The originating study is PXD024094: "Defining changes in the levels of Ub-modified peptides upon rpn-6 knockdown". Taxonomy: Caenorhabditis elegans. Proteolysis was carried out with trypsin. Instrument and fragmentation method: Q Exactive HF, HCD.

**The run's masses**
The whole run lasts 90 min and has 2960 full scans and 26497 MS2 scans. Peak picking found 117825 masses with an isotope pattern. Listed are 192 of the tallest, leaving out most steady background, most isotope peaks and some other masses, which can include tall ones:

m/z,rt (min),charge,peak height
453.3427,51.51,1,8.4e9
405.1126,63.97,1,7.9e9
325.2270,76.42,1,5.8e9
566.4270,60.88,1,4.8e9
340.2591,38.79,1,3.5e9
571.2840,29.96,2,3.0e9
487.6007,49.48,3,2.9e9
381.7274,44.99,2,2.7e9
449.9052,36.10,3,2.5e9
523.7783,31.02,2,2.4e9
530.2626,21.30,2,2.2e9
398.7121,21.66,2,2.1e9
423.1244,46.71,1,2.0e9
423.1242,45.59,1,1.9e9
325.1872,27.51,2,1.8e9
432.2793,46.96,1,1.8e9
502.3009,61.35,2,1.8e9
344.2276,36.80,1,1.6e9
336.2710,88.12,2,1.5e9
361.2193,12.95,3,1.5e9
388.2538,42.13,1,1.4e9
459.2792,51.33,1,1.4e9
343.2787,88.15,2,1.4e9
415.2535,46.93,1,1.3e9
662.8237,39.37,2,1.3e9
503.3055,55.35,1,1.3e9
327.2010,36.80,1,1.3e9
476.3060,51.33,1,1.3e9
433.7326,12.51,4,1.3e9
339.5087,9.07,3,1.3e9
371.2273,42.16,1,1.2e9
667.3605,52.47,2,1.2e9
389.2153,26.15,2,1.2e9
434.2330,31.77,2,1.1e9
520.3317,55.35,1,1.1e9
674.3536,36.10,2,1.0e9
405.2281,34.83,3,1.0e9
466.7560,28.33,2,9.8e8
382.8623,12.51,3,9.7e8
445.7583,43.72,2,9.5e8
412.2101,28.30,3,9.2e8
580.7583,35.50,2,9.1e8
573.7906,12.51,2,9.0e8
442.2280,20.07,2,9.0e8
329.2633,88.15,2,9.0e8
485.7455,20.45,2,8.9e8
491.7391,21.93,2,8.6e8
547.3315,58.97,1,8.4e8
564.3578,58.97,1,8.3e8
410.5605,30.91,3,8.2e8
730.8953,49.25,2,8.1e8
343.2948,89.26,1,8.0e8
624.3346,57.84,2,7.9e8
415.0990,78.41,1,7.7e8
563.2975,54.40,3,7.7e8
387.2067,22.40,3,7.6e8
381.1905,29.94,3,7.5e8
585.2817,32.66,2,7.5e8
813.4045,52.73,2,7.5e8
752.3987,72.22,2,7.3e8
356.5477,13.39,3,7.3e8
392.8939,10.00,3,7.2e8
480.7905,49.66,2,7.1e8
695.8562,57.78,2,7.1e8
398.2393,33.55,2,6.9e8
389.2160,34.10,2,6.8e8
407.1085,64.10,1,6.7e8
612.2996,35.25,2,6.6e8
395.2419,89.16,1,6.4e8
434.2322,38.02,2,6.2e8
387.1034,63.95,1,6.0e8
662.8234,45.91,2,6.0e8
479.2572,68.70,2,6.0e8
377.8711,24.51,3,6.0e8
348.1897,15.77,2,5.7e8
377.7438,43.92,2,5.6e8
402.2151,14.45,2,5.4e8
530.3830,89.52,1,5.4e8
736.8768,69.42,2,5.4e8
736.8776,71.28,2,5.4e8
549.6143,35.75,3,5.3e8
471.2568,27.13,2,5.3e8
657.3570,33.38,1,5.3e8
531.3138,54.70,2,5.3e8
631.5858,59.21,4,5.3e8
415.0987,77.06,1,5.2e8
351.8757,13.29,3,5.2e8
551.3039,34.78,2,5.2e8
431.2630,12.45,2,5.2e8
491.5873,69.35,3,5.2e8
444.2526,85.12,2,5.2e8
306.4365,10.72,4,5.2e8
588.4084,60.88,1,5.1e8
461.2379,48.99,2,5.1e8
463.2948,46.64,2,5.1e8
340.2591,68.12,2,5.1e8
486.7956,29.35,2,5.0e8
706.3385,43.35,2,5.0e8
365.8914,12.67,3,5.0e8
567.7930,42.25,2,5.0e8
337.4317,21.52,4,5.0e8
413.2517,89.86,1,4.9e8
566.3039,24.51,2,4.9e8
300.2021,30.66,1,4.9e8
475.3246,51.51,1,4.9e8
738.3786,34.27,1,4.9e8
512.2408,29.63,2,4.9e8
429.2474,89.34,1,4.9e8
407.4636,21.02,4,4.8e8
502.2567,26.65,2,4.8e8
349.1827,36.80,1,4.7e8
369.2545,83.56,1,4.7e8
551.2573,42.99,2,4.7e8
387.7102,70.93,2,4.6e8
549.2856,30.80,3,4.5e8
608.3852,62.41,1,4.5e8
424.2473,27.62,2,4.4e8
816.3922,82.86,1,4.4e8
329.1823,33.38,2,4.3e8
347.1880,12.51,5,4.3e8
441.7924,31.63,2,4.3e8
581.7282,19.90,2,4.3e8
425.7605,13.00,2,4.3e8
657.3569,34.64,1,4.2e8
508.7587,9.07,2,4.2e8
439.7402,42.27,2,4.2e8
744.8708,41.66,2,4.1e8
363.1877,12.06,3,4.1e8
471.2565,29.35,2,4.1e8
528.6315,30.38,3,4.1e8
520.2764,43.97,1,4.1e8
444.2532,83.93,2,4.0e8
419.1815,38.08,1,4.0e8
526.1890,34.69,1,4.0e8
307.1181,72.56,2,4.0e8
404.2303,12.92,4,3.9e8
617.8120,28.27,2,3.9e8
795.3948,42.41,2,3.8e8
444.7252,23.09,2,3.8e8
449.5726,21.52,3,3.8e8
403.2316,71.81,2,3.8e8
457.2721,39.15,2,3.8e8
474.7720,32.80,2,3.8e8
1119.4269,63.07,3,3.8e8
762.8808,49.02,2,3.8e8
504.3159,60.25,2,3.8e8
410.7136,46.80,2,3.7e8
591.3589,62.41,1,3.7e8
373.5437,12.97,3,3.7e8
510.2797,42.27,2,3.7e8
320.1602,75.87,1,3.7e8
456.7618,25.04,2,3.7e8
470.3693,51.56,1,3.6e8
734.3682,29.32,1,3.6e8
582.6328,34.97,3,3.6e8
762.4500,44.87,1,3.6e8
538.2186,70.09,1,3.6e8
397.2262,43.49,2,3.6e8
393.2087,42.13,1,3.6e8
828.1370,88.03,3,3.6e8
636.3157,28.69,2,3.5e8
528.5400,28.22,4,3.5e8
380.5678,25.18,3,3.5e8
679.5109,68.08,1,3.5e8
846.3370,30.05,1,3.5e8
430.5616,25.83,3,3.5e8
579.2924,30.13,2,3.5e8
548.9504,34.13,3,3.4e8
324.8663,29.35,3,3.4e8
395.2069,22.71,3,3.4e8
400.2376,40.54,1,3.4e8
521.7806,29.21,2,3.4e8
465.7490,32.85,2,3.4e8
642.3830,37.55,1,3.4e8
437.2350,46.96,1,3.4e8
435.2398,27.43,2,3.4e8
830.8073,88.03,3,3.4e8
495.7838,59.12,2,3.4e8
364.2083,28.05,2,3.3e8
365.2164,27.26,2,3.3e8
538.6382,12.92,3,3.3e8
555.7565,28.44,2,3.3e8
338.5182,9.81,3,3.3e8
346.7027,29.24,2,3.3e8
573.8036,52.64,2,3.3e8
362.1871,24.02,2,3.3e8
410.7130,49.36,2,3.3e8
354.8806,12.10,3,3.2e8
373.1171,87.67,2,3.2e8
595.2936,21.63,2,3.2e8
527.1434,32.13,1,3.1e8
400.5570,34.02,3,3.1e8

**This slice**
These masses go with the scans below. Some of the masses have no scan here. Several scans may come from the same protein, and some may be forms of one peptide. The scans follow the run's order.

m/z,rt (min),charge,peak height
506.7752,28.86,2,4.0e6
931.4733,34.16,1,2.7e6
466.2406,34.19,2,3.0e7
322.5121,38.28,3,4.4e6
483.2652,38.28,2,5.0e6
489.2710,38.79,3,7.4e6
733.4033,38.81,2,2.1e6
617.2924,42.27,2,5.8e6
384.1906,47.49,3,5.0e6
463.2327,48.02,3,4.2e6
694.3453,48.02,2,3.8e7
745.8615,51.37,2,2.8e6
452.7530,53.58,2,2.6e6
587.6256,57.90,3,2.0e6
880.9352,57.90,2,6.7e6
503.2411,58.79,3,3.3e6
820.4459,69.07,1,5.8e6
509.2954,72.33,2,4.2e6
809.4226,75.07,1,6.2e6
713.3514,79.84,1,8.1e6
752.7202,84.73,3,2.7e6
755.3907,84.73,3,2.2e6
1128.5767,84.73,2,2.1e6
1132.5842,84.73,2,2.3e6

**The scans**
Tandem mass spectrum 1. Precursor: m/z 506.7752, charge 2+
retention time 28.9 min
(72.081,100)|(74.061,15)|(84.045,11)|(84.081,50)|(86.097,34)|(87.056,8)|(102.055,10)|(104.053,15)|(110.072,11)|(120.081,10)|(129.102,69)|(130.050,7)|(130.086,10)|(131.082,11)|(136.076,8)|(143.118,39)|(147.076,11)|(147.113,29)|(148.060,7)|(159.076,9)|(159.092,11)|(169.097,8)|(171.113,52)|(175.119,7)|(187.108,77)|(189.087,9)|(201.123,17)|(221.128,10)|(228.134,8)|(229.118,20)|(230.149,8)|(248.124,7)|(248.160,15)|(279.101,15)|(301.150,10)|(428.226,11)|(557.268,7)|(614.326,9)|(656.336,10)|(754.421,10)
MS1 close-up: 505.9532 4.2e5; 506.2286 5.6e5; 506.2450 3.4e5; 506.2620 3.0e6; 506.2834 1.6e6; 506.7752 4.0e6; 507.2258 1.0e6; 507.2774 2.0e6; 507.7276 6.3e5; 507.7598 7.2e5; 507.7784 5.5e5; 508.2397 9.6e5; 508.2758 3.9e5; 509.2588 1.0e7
Identified fragments:
72.081 → imm V
187.108 → y2
171.113 → b2
143.118 → a2
428.226 → int. AK(+114.04)N
84.045 → imm E-H2O
102.055 → imm E
301.150 → y3
614.326 → y5
87.056 → imm N
169.097 → y2-H2O
557.268 → int. EAK(+114.04)N
Sequence: VAVEAK(+114.04)NPA, 0.99
Protein: Elongation factor 2 (eef-2, P29691)

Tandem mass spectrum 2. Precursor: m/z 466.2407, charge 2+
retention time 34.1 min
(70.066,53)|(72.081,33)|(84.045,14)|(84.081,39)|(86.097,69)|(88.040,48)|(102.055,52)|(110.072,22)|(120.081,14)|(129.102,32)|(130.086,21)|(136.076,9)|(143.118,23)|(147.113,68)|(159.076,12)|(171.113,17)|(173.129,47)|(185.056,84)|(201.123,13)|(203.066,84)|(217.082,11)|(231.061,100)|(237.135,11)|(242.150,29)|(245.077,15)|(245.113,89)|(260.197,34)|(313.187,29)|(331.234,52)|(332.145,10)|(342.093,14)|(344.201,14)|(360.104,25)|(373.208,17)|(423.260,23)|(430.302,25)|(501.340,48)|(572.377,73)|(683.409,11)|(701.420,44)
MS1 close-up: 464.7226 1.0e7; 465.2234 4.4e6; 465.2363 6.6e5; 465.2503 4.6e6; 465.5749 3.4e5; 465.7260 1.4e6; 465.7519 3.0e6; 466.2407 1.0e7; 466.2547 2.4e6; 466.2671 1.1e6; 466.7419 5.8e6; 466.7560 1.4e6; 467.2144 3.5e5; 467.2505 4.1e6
Identified fragments:
231.061 → b2
203.066 → a2
572.377 → y6
86.097 → imm L/I
147.113 → y1
331.234 → y3
102.055 → imm E
501.340 → y5
88.040 → a1
701.420 → y7
84.081 → imm K-NH3
260.197 → y2
72.081 → imm V
129.102 → y1-H2O
313.187 → int. AAVA
242.150 → int. AAV
360.104 → b3
430.302 → y4
143.118 → int. AV-CO
130.086 → y1-NH3
171.113 → int. AV
245.077 → int. DE
342.093 → b3-H2O
84.045 → imm E-H2O
683.409 → y7-H2O
217.082 → int. DE-CO
Sequence: DDEAAVAIK, 0.99
Protein: Elongation factor 2 (eef-2, P29691)

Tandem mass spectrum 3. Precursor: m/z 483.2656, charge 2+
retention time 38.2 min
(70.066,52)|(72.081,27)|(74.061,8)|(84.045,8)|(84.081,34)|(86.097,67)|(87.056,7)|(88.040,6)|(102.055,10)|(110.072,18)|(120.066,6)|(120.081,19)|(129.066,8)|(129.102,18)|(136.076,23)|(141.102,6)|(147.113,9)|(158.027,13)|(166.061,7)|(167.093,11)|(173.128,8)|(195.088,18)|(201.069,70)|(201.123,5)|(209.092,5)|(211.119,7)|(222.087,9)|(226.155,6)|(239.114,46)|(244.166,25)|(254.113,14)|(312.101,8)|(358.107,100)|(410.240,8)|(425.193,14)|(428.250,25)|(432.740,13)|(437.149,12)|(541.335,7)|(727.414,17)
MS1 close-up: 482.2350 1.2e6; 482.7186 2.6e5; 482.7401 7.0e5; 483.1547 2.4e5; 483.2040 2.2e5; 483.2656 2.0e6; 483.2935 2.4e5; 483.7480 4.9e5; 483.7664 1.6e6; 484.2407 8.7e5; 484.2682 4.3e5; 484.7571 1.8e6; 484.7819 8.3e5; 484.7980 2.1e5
Identified fragments:
86.097 → imm L/I
70.066 → imm P
239.114 → b2
84.081 → imm K-NH3
428.250 → y4
244.166 → y2
129.102 → y1-H2O
110.072 → imm H
727.414 → y6
425.193 → b3
432.740 → y7^2+
147.113 → y1
74.061 → a1
410.240 → y4-H2O
211.119 → a2
541.335 → y5
226.155 → y2-H2O
Sequence: THWIPSPK, 0.99
Protein: fumarate reductase (NADH) (CELE_F48E8.3, Q09567)

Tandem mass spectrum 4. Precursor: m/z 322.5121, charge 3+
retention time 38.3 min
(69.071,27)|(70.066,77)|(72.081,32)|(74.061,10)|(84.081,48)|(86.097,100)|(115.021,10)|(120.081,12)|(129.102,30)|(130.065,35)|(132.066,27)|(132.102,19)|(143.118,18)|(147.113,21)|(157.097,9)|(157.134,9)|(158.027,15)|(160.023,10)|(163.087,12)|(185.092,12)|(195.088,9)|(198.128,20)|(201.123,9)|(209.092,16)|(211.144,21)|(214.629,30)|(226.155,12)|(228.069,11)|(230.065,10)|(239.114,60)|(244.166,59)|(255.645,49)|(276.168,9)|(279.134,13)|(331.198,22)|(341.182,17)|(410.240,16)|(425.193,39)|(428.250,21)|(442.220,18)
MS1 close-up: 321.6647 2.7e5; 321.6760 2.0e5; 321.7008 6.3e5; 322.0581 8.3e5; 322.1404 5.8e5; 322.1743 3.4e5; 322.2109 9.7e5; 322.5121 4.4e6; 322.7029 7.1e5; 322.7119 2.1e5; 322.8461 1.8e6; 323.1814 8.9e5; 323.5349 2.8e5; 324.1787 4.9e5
Same neutral mass as scan 3, at another charge and at about the same time. Shared peaks include that scan's b2, b3, y1, y2 and y4.
Identified fragments:
86.097 → imm L/I
70.066 → imm P
239.114 → b2
244.166 → y2
84.081 → imm K-NH3
425.193 → b3
129.102 → y1-H2O
214.629 → y4^2+
331.198 → y3
147.113 → y1
211.144 → int. IP
428.250 → y4
410.240 → y4-H2O
185.092 → int. PS
226.155 → y2-H2O
74.061 → y1^2+
157.097 → y3-H2O^2+
Sequence: THWIPSPK, 0.99
Protein: fumarate reductase (NADH) (CELE_F48E8.3, Q09567)

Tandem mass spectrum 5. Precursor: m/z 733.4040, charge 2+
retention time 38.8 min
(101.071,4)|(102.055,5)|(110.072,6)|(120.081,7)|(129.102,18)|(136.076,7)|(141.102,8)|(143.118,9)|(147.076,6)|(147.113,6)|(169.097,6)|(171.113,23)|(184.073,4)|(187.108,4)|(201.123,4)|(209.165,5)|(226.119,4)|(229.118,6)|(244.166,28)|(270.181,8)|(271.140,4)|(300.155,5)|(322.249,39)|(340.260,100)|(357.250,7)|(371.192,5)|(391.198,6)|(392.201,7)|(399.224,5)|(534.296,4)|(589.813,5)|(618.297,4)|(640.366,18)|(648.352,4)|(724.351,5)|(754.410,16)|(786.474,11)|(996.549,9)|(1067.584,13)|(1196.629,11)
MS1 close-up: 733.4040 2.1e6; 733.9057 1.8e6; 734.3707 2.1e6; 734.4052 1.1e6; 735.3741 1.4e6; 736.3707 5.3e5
Compared with scan 1, the neutral mass is about 453.26 Da heavier. Shared peaks include scan 1's b2. Moved by the same mass: scan 1's y2 to 640.366 (y6 here), y3 to 754.410 (y7 here), y5 to 1067.584 (y9 here).
Identified fragments:
244.166 → y2
171.113 → b2
640.366 → y6
129.102 → y1-H2O
754.410 → y7
1067.584 → y9
1196.629 → y10
143.118 → a2
996.549 → y8
270.181 → b3
357.250 → y3
147.113 → y1
300.155 → int. AVE
399.224 → b4
371.192 → int. AVEA
589.813 → y10-H2O^2+
102.055 → imm E
648.352 → y11^2+
534.296 → y9^2+
Sequence: VAVEAK(+114.04)NPADLPK, 0.99
Protein: Elongation factor 2 (eef-2, P29691)

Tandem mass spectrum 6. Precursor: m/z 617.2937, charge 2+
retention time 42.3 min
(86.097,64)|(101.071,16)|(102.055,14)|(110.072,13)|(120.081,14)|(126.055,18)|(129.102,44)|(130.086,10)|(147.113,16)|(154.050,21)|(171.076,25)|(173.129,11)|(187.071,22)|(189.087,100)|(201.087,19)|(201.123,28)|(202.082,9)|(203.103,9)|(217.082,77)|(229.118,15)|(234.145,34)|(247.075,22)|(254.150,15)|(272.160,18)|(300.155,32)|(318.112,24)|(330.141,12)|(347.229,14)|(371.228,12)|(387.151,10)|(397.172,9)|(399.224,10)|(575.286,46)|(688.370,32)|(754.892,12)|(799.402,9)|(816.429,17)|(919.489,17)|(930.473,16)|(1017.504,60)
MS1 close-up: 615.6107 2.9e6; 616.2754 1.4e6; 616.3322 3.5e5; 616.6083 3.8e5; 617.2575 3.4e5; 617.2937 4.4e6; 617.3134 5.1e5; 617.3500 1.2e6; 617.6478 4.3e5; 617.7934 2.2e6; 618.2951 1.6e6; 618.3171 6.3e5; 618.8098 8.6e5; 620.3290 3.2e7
Identified fragments:
189.087 → a2
217.082 → b2
86.097 → imm L/I
1017.504 → y8
575.286 → y4
129.102 → y1-H2O
234.145 → y2
688.370 → y5
201.123 → int. LS
816.429 → y6
147.113 → y1
101.071 → imm Q
930.473 → y7
347.229 → y3
102.055 → imm E
330.141 → int. SNQ
173.129 → int. LS-CO
130.086 → y1-NH3
202.082 → int. SN
799.402 → y6-NH3
Sequence: SESNQIC(+125.05)LSK, 0.99
Protein: Elongation factor 2 (eef-2, P29691)

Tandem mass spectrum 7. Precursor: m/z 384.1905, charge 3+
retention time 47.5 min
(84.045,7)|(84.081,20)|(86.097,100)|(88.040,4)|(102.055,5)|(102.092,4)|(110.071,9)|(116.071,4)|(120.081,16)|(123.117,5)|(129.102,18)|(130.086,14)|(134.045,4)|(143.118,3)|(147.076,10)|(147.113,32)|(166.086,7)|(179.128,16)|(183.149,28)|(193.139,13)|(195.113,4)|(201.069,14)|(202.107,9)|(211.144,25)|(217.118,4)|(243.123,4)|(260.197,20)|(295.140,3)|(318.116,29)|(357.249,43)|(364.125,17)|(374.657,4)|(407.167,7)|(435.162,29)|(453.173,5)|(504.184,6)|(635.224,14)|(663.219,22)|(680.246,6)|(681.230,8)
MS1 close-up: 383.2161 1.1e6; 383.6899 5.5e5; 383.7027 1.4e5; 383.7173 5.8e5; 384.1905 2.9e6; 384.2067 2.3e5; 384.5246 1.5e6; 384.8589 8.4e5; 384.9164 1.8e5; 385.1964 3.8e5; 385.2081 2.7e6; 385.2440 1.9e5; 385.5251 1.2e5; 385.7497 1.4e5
Identified fragments:
86.097 → imm L/I
357.249 → y3
147.113 → y1
435.162 → b4-H2O
183.149 → int. IP-CO
211.144 → int. IP
663.219 → b5-H2O
84.081 → imm K-NH3
260.197 → y2
129.102 → y1-H2O
364.125 → b3-H2O
179.128 → y3^2+
130.086 → y1-NH3
110.071 → imm H
681.230 → b5
84.045 → imm E-H2O
453.173 → b4
102.055 → a1
88.040 → imm D
Sequence: EDHAC(+125.05)IPLK, 0.50 / EDHAC(+125.05)IPIK, 0.50
Protein: Elongation factor 2 (eef-2, P29691)

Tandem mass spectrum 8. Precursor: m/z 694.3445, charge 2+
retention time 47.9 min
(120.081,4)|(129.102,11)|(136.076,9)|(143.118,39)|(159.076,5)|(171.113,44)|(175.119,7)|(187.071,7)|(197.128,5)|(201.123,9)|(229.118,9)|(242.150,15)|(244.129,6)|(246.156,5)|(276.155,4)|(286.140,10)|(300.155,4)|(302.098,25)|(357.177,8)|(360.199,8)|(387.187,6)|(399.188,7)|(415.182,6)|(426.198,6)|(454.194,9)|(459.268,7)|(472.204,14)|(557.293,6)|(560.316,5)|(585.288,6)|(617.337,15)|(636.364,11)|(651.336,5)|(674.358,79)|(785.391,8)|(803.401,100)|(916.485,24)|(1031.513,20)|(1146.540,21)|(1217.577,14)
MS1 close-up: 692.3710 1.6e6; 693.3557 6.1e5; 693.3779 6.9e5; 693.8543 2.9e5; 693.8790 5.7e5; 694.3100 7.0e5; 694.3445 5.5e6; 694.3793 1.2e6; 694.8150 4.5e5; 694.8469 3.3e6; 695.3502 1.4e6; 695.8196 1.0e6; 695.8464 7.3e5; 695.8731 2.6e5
Identified fragments:
803.401 → y8
674.358 → y7
171.113 → b2
143.118 → a2
302.098 → int. ADD
916.485 → y9
1146.540 → y11
1031.513 → y10
617.337 → y6
242.150 → b3
472.204 → b5
1217.577 → y12
454.194 → b5-H2O
229.118 → int. DI
201.123 → int. TV
357.177 → b4
785.391 → y8-H2O
360.199 → y3
175.119 → y1
187.071 → int. AD
459.268 → y4
557.293 → a6
415.182 → int. LADD
585.288 → b6
560.316 → y5
246.156 → y2
159.076 → int. GT
300.155 → int. LAD
Sequence: GLADDIEGGTVNAR, 0.99
Protein: Elongation factor 2 (eef-2, P29691)

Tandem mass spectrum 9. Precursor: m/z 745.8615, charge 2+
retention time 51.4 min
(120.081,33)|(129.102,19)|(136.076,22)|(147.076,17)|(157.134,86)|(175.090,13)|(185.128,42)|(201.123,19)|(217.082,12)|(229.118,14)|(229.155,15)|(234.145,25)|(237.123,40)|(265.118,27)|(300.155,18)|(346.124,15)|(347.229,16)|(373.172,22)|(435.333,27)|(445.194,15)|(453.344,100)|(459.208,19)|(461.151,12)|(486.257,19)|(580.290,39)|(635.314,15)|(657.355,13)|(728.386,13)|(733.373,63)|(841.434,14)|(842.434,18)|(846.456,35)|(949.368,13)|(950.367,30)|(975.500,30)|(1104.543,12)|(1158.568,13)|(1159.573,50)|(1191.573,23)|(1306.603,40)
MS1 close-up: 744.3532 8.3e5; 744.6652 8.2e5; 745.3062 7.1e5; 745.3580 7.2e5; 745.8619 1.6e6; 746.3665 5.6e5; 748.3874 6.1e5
Identified fragments:
157.134 → a2
733.373 → y7
185.128 → b2
1306.603 → y12
846.456 → y8
975.500 → y9
234.145 → y2
1191.573 → y11
459.208 → int. SEEI
129.102 → y1-H2O
300.155 → b3
347.229 → y3
445.194 → int. IDSE
346.124 → int. SEE
1104.543 → y10
461.151 → int. DSEE
Sequence: AIDSEEIGDDVISK, 0.90
Protein: La-related protein 1 (larp-1, D5MCN2)

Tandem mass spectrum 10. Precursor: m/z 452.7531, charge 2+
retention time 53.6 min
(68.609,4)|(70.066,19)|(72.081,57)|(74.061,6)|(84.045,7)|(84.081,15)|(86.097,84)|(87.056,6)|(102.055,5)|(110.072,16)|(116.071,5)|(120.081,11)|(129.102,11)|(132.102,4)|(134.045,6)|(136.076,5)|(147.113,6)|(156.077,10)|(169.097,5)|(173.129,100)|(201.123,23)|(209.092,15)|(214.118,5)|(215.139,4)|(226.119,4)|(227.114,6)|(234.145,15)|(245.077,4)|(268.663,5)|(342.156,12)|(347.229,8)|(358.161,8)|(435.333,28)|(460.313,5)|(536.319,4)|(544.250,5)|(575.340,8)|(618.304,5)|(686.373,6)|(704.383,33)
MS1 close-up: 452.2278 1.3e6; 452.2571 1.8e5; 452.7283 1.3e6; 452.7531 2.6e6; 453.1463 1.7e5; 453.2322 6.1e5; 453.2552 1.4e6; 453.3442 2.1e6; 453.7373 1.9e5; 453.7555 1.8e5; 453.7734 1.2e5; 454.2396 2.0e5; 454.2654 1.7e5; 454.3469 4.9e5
Identified fragments:
173.129 → a2
86.097 → imm L/I
704.383 → y6
201.123 → b2
234.145 → y2
84.081 → imm K-NH3
129.102 → y1-H2O
358.161 → int. LED
575.340 → y5
347.229 → y3
84.045 → imm E-H2O
147.113 → y1
686.373 → y6-H2O
460.313 → y4
102.055 → imm E
245.077 → int. ED
Sequence: SLEDIISK, 0.99
Protein: Chromatin target of PRMT1 protein C-terminal domain-containing protein (aly-3, Q21559)

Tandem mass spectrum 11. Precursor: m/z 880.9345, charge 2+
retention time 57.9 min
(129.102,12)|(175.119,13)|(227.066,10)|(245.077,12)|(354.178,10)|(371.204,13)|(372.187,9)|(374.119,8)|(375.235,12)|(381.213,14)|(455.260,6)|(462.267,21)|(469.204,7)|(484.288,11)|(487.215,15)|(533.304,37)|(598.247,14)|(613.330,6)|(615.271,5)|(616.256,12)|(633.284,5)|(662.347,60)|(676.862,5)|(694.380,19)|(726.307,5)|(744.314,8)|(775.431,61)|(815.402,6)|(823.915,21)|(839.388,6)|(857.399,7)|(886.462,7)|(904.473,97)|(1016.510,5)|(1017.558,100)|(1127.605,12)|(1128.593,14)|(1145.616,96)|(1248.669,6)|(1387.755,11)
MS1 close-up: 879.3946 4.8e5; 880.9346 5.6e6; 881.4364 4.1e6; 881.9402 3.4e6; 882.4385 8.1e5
Identified fragments:
1017.558 → y9
904.473 → y8
1145.616 → y10
775.431 → y7
662.347 → y6
533.304 → y5
462.267 → y4
694.380 → y11^2+
487.215 → int. DEK(+114.04)
598.247 → b4-H2O
1128.593 → y10-NH3
371.204 → int. K(+114.04)Q
175.119 → y1
245.077 → b2
616.256 → b4
1127.605 → y10-H2O
375.235 → y3
1387.755 → y11
484.288 → int. K(+114.04)QL
227.066 → b2-H2O
354.178 → int. EK(+114.04)-H2O
372.187 → int. EK(+114.04)
374.119 → b3
744.314 → b5
469.204 → int. DEK(+114.04)-H2O
857.399 → b6
886.462 → y8-H2O
613.330 → int. EK(+114.04)QL
839.388 → b6-H2O
726.307 → b5-H2O
615.271 → int. DEK(+114.04)Q
Sequence: (+42.01)-SDEK(+114.04)QLEIEASSLR, 0.99
Protein: Nematode cuticle collagen N-terminal domain-containing protein (col-166, Q86FL7)

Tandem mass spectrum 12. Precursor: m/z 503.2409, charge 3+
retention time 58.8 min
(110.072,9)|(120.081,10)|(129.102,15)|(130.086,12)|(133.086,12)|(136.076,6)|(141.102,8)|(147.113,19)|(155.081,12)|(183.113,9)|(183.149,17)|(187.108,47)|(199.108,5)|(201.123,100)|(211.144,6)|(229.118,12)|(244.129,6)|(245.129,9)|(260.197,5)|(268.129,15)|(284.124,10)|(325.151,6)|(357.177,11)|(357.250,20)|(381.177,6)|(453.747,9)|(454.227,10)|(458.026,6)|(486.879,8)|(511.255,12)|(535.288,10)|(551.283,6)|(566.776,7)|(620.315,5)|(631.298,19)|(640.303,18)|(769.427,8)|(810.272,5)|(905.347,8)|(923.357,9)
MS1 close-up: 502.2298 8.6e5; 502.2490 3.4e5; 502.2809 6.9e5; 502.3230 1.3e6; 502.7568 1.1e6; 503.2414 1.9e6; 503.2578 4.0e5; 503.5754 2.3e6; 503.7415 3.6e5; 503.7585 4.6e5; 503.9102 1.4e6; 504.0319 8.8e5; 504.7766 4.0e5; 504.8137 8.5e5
Identified fragments:
201.123 → a2
357.250 → y3
147.113 → y1
631.298 → y10-H2O^2+
640.303 → y10^2+
183.149 → int. IP-CO
129.102 → y1-H2O
130.086 → y1-NH3
229.118 → b2
453.747 → y7^2+
110.072 → imm H
769.427 → y6
566.776 → y9-H2O^2+
211.144 → int. IP
260.197 → y2
Sequence: DLEEDHAC(+125.05)IPLK, 0.50 / DLEEDHAC(+125.05)IPIK, 0.50
Protein: Elongation factor 2 (eef-2, P29691)

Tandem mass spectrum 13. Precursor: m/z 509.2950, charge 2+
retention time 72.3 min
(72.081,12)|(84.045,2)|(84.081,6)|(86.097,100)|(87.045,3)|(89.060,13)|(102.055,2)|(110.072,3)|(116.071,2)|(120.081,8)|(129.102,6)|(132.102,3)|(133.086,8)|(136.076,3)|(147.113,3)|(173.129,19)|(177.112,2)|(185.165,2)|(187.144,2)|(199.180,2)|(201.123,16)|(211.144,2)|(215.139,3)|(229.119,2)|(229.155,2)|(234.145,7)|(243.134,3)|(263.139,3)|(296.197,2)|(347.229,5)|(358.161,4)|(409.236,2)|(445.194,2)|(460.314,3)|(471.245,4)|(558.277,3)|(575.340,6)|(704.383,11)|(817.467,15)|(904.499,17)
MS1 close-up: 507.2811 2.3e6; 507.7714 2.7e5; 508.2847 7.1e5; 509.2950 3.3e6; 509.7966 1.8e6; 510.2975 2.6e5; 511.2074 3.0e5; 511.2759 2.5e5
Compared with scan 10, this peptide measures about 113.08 Da heavier. Shared peaks include that scan's y1, y2, y3, y4, y5 and y6.
Identified fragments:
86.097 → imm L/I
173.129 → a2
904.499 → y8
201.123 → b2
817.467 → y7
704.383 → y6
234.145 → y2
129.102 → y1-H2O
84.081 → imm K-NH3
575.340 → y5
347.229 → y3
358.161 → int. LED
471.245 → int. LEDI
558.277 → b5
460.314 → y4
147.113 → y1
215.139 → int. LE-CO
243.134 → int. LE
445.194 → int. SLED
84.045 → imm E-H2O
102.055 → imm E
229.119 → int. DI
409.236 → y7^2+
296.197 → b3-H2O
Sequence: LSLEDIISK, 0.99
Protein: Chromatin target of PRMT1 protein C-terminal domain-containing protein (aly-3, Q21559)

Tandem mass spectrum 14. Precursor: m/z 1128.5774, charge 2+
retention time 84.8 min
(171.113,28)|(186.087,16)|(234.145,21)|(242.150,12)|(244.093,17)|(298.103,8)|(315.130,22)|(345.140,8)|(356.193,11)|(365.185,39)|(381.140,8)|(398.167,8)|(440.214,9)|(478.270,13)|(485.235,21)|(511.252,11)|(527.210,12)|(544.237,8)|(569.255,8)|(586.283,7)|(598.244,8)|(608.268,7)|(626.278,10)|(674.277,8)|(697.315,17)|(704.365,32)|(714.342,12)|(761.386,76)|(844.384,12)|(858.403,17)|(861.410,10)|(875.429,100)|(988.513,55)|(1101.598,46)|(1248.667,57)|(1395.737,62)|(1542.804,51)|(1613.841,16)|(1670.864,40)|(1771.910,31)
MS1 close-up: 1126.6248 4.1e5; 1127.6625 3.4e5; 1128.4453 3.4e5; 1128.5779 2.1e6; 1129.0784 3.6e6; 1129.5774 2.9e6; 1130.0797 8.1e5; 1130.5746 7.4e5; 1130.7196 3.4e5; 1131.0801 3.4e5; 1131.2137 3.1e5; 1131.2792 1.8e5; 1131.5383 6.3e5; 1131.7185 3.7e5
Identified fragments:
875.429 → y8
761.386 → y7
1395.737 → y12
1248.667 → y11
988.513 → y9
1542.804 → y13
1101.598 → y10
1670.864 → y15
365.185 → y3
704.365 → y6
1771.910 → y16
171.113 → b2
315.130 → int. ANE
485.235 → b5
234.145 → y2
858.403 → y8-NH3
244.093 → int. NE
697.315 → b8-NH3
1613.841 → y14
186.087 → int. AN
478.270 → y4
714.342 → b8
242.150 → b3
844.384 → b9-NH3
356.193 → b4
861.410 → b9
626.278 → b7-NH3
345.140 → int. NET
569.255 → b6-NH3
398.167 → int. NGPE
586.283 → b6
Sequence: AVANETGAFFFLINGPEIMSK, 0.99
Protein: Transitional endoplasmic reticulum ATPase homolog 2 (cdc-48.2, P54812)

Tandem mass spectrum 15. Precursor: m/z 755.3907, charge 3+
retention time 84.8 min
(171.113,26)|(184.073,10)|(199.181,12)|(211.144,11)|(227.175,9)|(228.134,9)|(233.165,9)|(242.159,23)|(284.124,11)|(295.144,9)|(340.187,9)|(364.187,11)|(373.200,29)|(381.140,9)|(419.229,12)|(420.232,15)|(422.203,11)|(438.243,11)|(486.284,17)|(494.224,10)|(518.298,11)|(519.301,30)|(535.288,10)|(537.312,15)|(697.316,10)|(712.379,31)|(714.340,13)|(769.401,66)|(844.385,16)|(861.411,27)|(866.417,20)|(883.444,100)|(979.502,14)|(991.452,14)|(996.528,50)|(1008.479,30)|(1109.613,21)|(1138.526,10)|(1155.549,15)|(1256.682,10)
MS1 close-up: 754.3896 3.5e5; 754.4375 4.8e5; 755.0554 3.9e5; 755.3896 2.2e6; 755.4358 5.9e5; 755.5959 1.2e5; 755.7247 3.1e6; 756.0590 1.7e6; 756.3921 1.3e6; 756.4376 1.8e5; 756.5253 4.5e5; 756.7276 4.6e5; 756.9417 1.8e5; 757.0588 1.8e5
Relative to scan 14, this peptide measures about 8.01 Da heavier. The peaks in common include scan 14's b2, b8 and b9. Moved by the same mass: scan 14's y2 to 242.159, y3 to 373.200, y4 to 486.284, y6 to 712.379, y7 to 769.401.
Identified fragments:
883.444 → y8
769.401 → y7
996.528 → y9
712.379 → y6
1008.479 → b10
373.200 → y3
861.411 → b9
171.113 → b2
242.159 → y2
1109.613 → y10
866.417 → y8-NH3
486.284 → y4
844.385 → b9-NH3
1155.549 → b11
979.502 → y9-NH3
991.452 → b10-NH3
714.340 → b8
199.181 → int. LI-CO
284.124 → int. GPE
1138.526 → b11-NH3
1256.682 → y11
697.316 → b8-NH3
340.187 → int. PEI
227.175 → int. LI
228.134 → int. IN
295.144 → int. FF
Sequence: AVANETGAFFFLINGPEIMSK(+8.01), 0.99
Protein: Transitional endoplasmic reticulum ATPase homolog 2 (cdc-48.2, P54812)

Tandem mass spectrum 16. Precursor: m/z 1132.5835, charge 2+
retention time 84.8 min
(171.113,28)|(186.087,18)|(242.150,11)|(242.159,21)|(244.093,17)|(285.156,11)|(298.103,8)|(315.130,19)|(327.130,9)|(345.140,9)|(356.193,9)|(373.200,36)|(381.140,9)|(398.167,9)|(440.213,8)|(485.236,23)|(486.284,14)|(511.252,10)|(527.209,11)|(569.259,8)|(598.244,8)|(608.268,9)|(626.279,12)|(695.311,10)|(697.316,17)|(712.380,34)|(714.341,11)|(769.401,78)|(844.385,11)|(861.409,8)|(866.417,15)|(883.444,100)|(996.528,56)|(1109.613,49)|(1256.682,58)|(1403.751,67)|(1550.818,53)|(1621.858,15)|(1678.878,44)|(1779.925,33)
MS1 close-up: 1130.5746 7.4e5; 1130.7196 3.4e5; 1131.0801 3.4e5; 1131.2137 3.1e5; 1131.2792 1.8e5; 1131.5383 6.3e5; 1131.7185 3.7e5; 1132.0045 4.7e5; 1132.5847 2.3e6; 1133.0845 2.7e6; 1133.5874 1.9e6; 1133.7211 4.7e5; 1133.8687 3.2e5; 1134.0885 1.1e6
Same neutral mass as scan 15, in a different charge state and at about the same time. Shared peaks include scan 15's y3, y4, y6, y7, y8, y9, y10 and y11.
Identified fragments:
883.444 → y8
769.401 → y7
1403.751 → y12
1256.682 → y11
996.528 → y9
1550.818 → y13
1109.613 → y10
1678.878 → y15
373.200 → y3
712.380 → y6
1779.925 → y16
171.113 → b2
485.236 → b5
242.159 → y2
315.130 → int. ANE
186.087 → int. AN
697.316 → b8-NH3
244.093 → int. NE
866.417 → y8-NH3
1621.858 → y14
486.284 → y4
626.279 → b7-NH3
242.150 → b3
844.385 → b9-NH3
714.341 → b8
285.156 → int. VAN
356.193 → b4
398.167 → int. NGPE
345.140 → int. NET
327.130 → int. NET-H2O
861.409 → b9
569.259 → b6-NH3
Sequence: AVANETGAFFFLINGPEIMSK(+8.01), 0.99
Protein: Transitional endoplasmic reticulum ATPase homolog 2 (cdc-48.2, P54812)

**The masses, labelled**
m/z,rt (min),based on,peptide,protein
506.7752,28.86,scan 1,VAVEAK(+114.04)NPA,eef-2
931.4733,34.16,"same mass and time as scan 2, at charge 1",DDEAAVAIK,eef-2
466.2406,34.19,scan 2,DDEAAVAIK,eef-2
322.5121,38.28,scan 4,THWIPSPK,fumarate reductase (NADH) (Q09567)
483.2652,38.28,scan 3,THWIPSPK,fumarate reductase (NADH) (Q09567)
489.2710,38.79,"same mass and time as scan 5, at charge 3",VAVEAK(+114.04)NPADLPK,eef-2
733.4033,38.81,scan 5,VAVEAK(+114.04)NPADLPK,eef-2
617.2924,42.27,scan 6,SESNQIC(+125.05)LSK,eef-2
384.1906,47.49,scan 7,EDHAC(+125.05)IPLK (I or L uncertain),eef-2
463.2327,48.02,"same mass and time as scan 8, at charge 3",GLADDIEGGTVNAR,eef-2
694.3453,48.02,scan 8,GLADDIEGGTVNAR,eef-2
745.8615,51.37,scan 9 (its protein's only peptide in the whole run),AIDSEEIGDDVISK,larp-1 (rests on one peptide)
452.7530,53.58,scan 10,SLEDIISK,aly-3
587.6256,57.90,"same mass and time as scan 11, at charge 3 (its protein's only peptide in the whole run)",(+42.01)-SDEK(+114.04)QLEIEASSLR,col-166 (rests on one peptide)
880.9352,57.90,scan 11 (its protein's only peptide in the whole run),(+42.01)-SDEK(+114.04)QLEIEASSLR,col-166 (rests on one peptide)
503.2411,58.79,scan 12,DLEEDHAC(+125.05)IPLK (I or L uncertain),eef-2
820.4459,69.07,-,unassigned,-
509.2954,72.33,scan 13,LSLEDIISK,aly-3
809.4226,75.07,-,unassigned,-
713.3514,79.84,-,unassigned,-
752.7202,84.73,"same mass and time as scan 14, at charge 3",AVANETGAFFFLINGPEIMSK,cdc-48.2
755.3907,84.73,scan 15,AVANETGAFFFLINGPEIMSK(+8.01),cdc-48.2
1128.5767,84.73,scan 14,AVANETGAFFFLINGPEIMSK,cdc-48.2
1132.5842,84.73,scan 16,AVANETGAFFFLINGPEIMSK(+8.01),cdc-48.2

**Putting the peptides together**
- Scans 1, 2, 5, 6, 7, 8 and 12: 7 peptides of Elongation factor 2 (eef-2, P29691). These scans cover residues 372-380, 501-513, 554-565, 579-588 and 606-619 of its 852 residues.
- Scans 10 and 13: 2 peptides of Chromatin target of PRMT1 protein C-terminal domain-containing protein (aly-3, Q21559). These scans cover residues 9-17 of its 240 residues.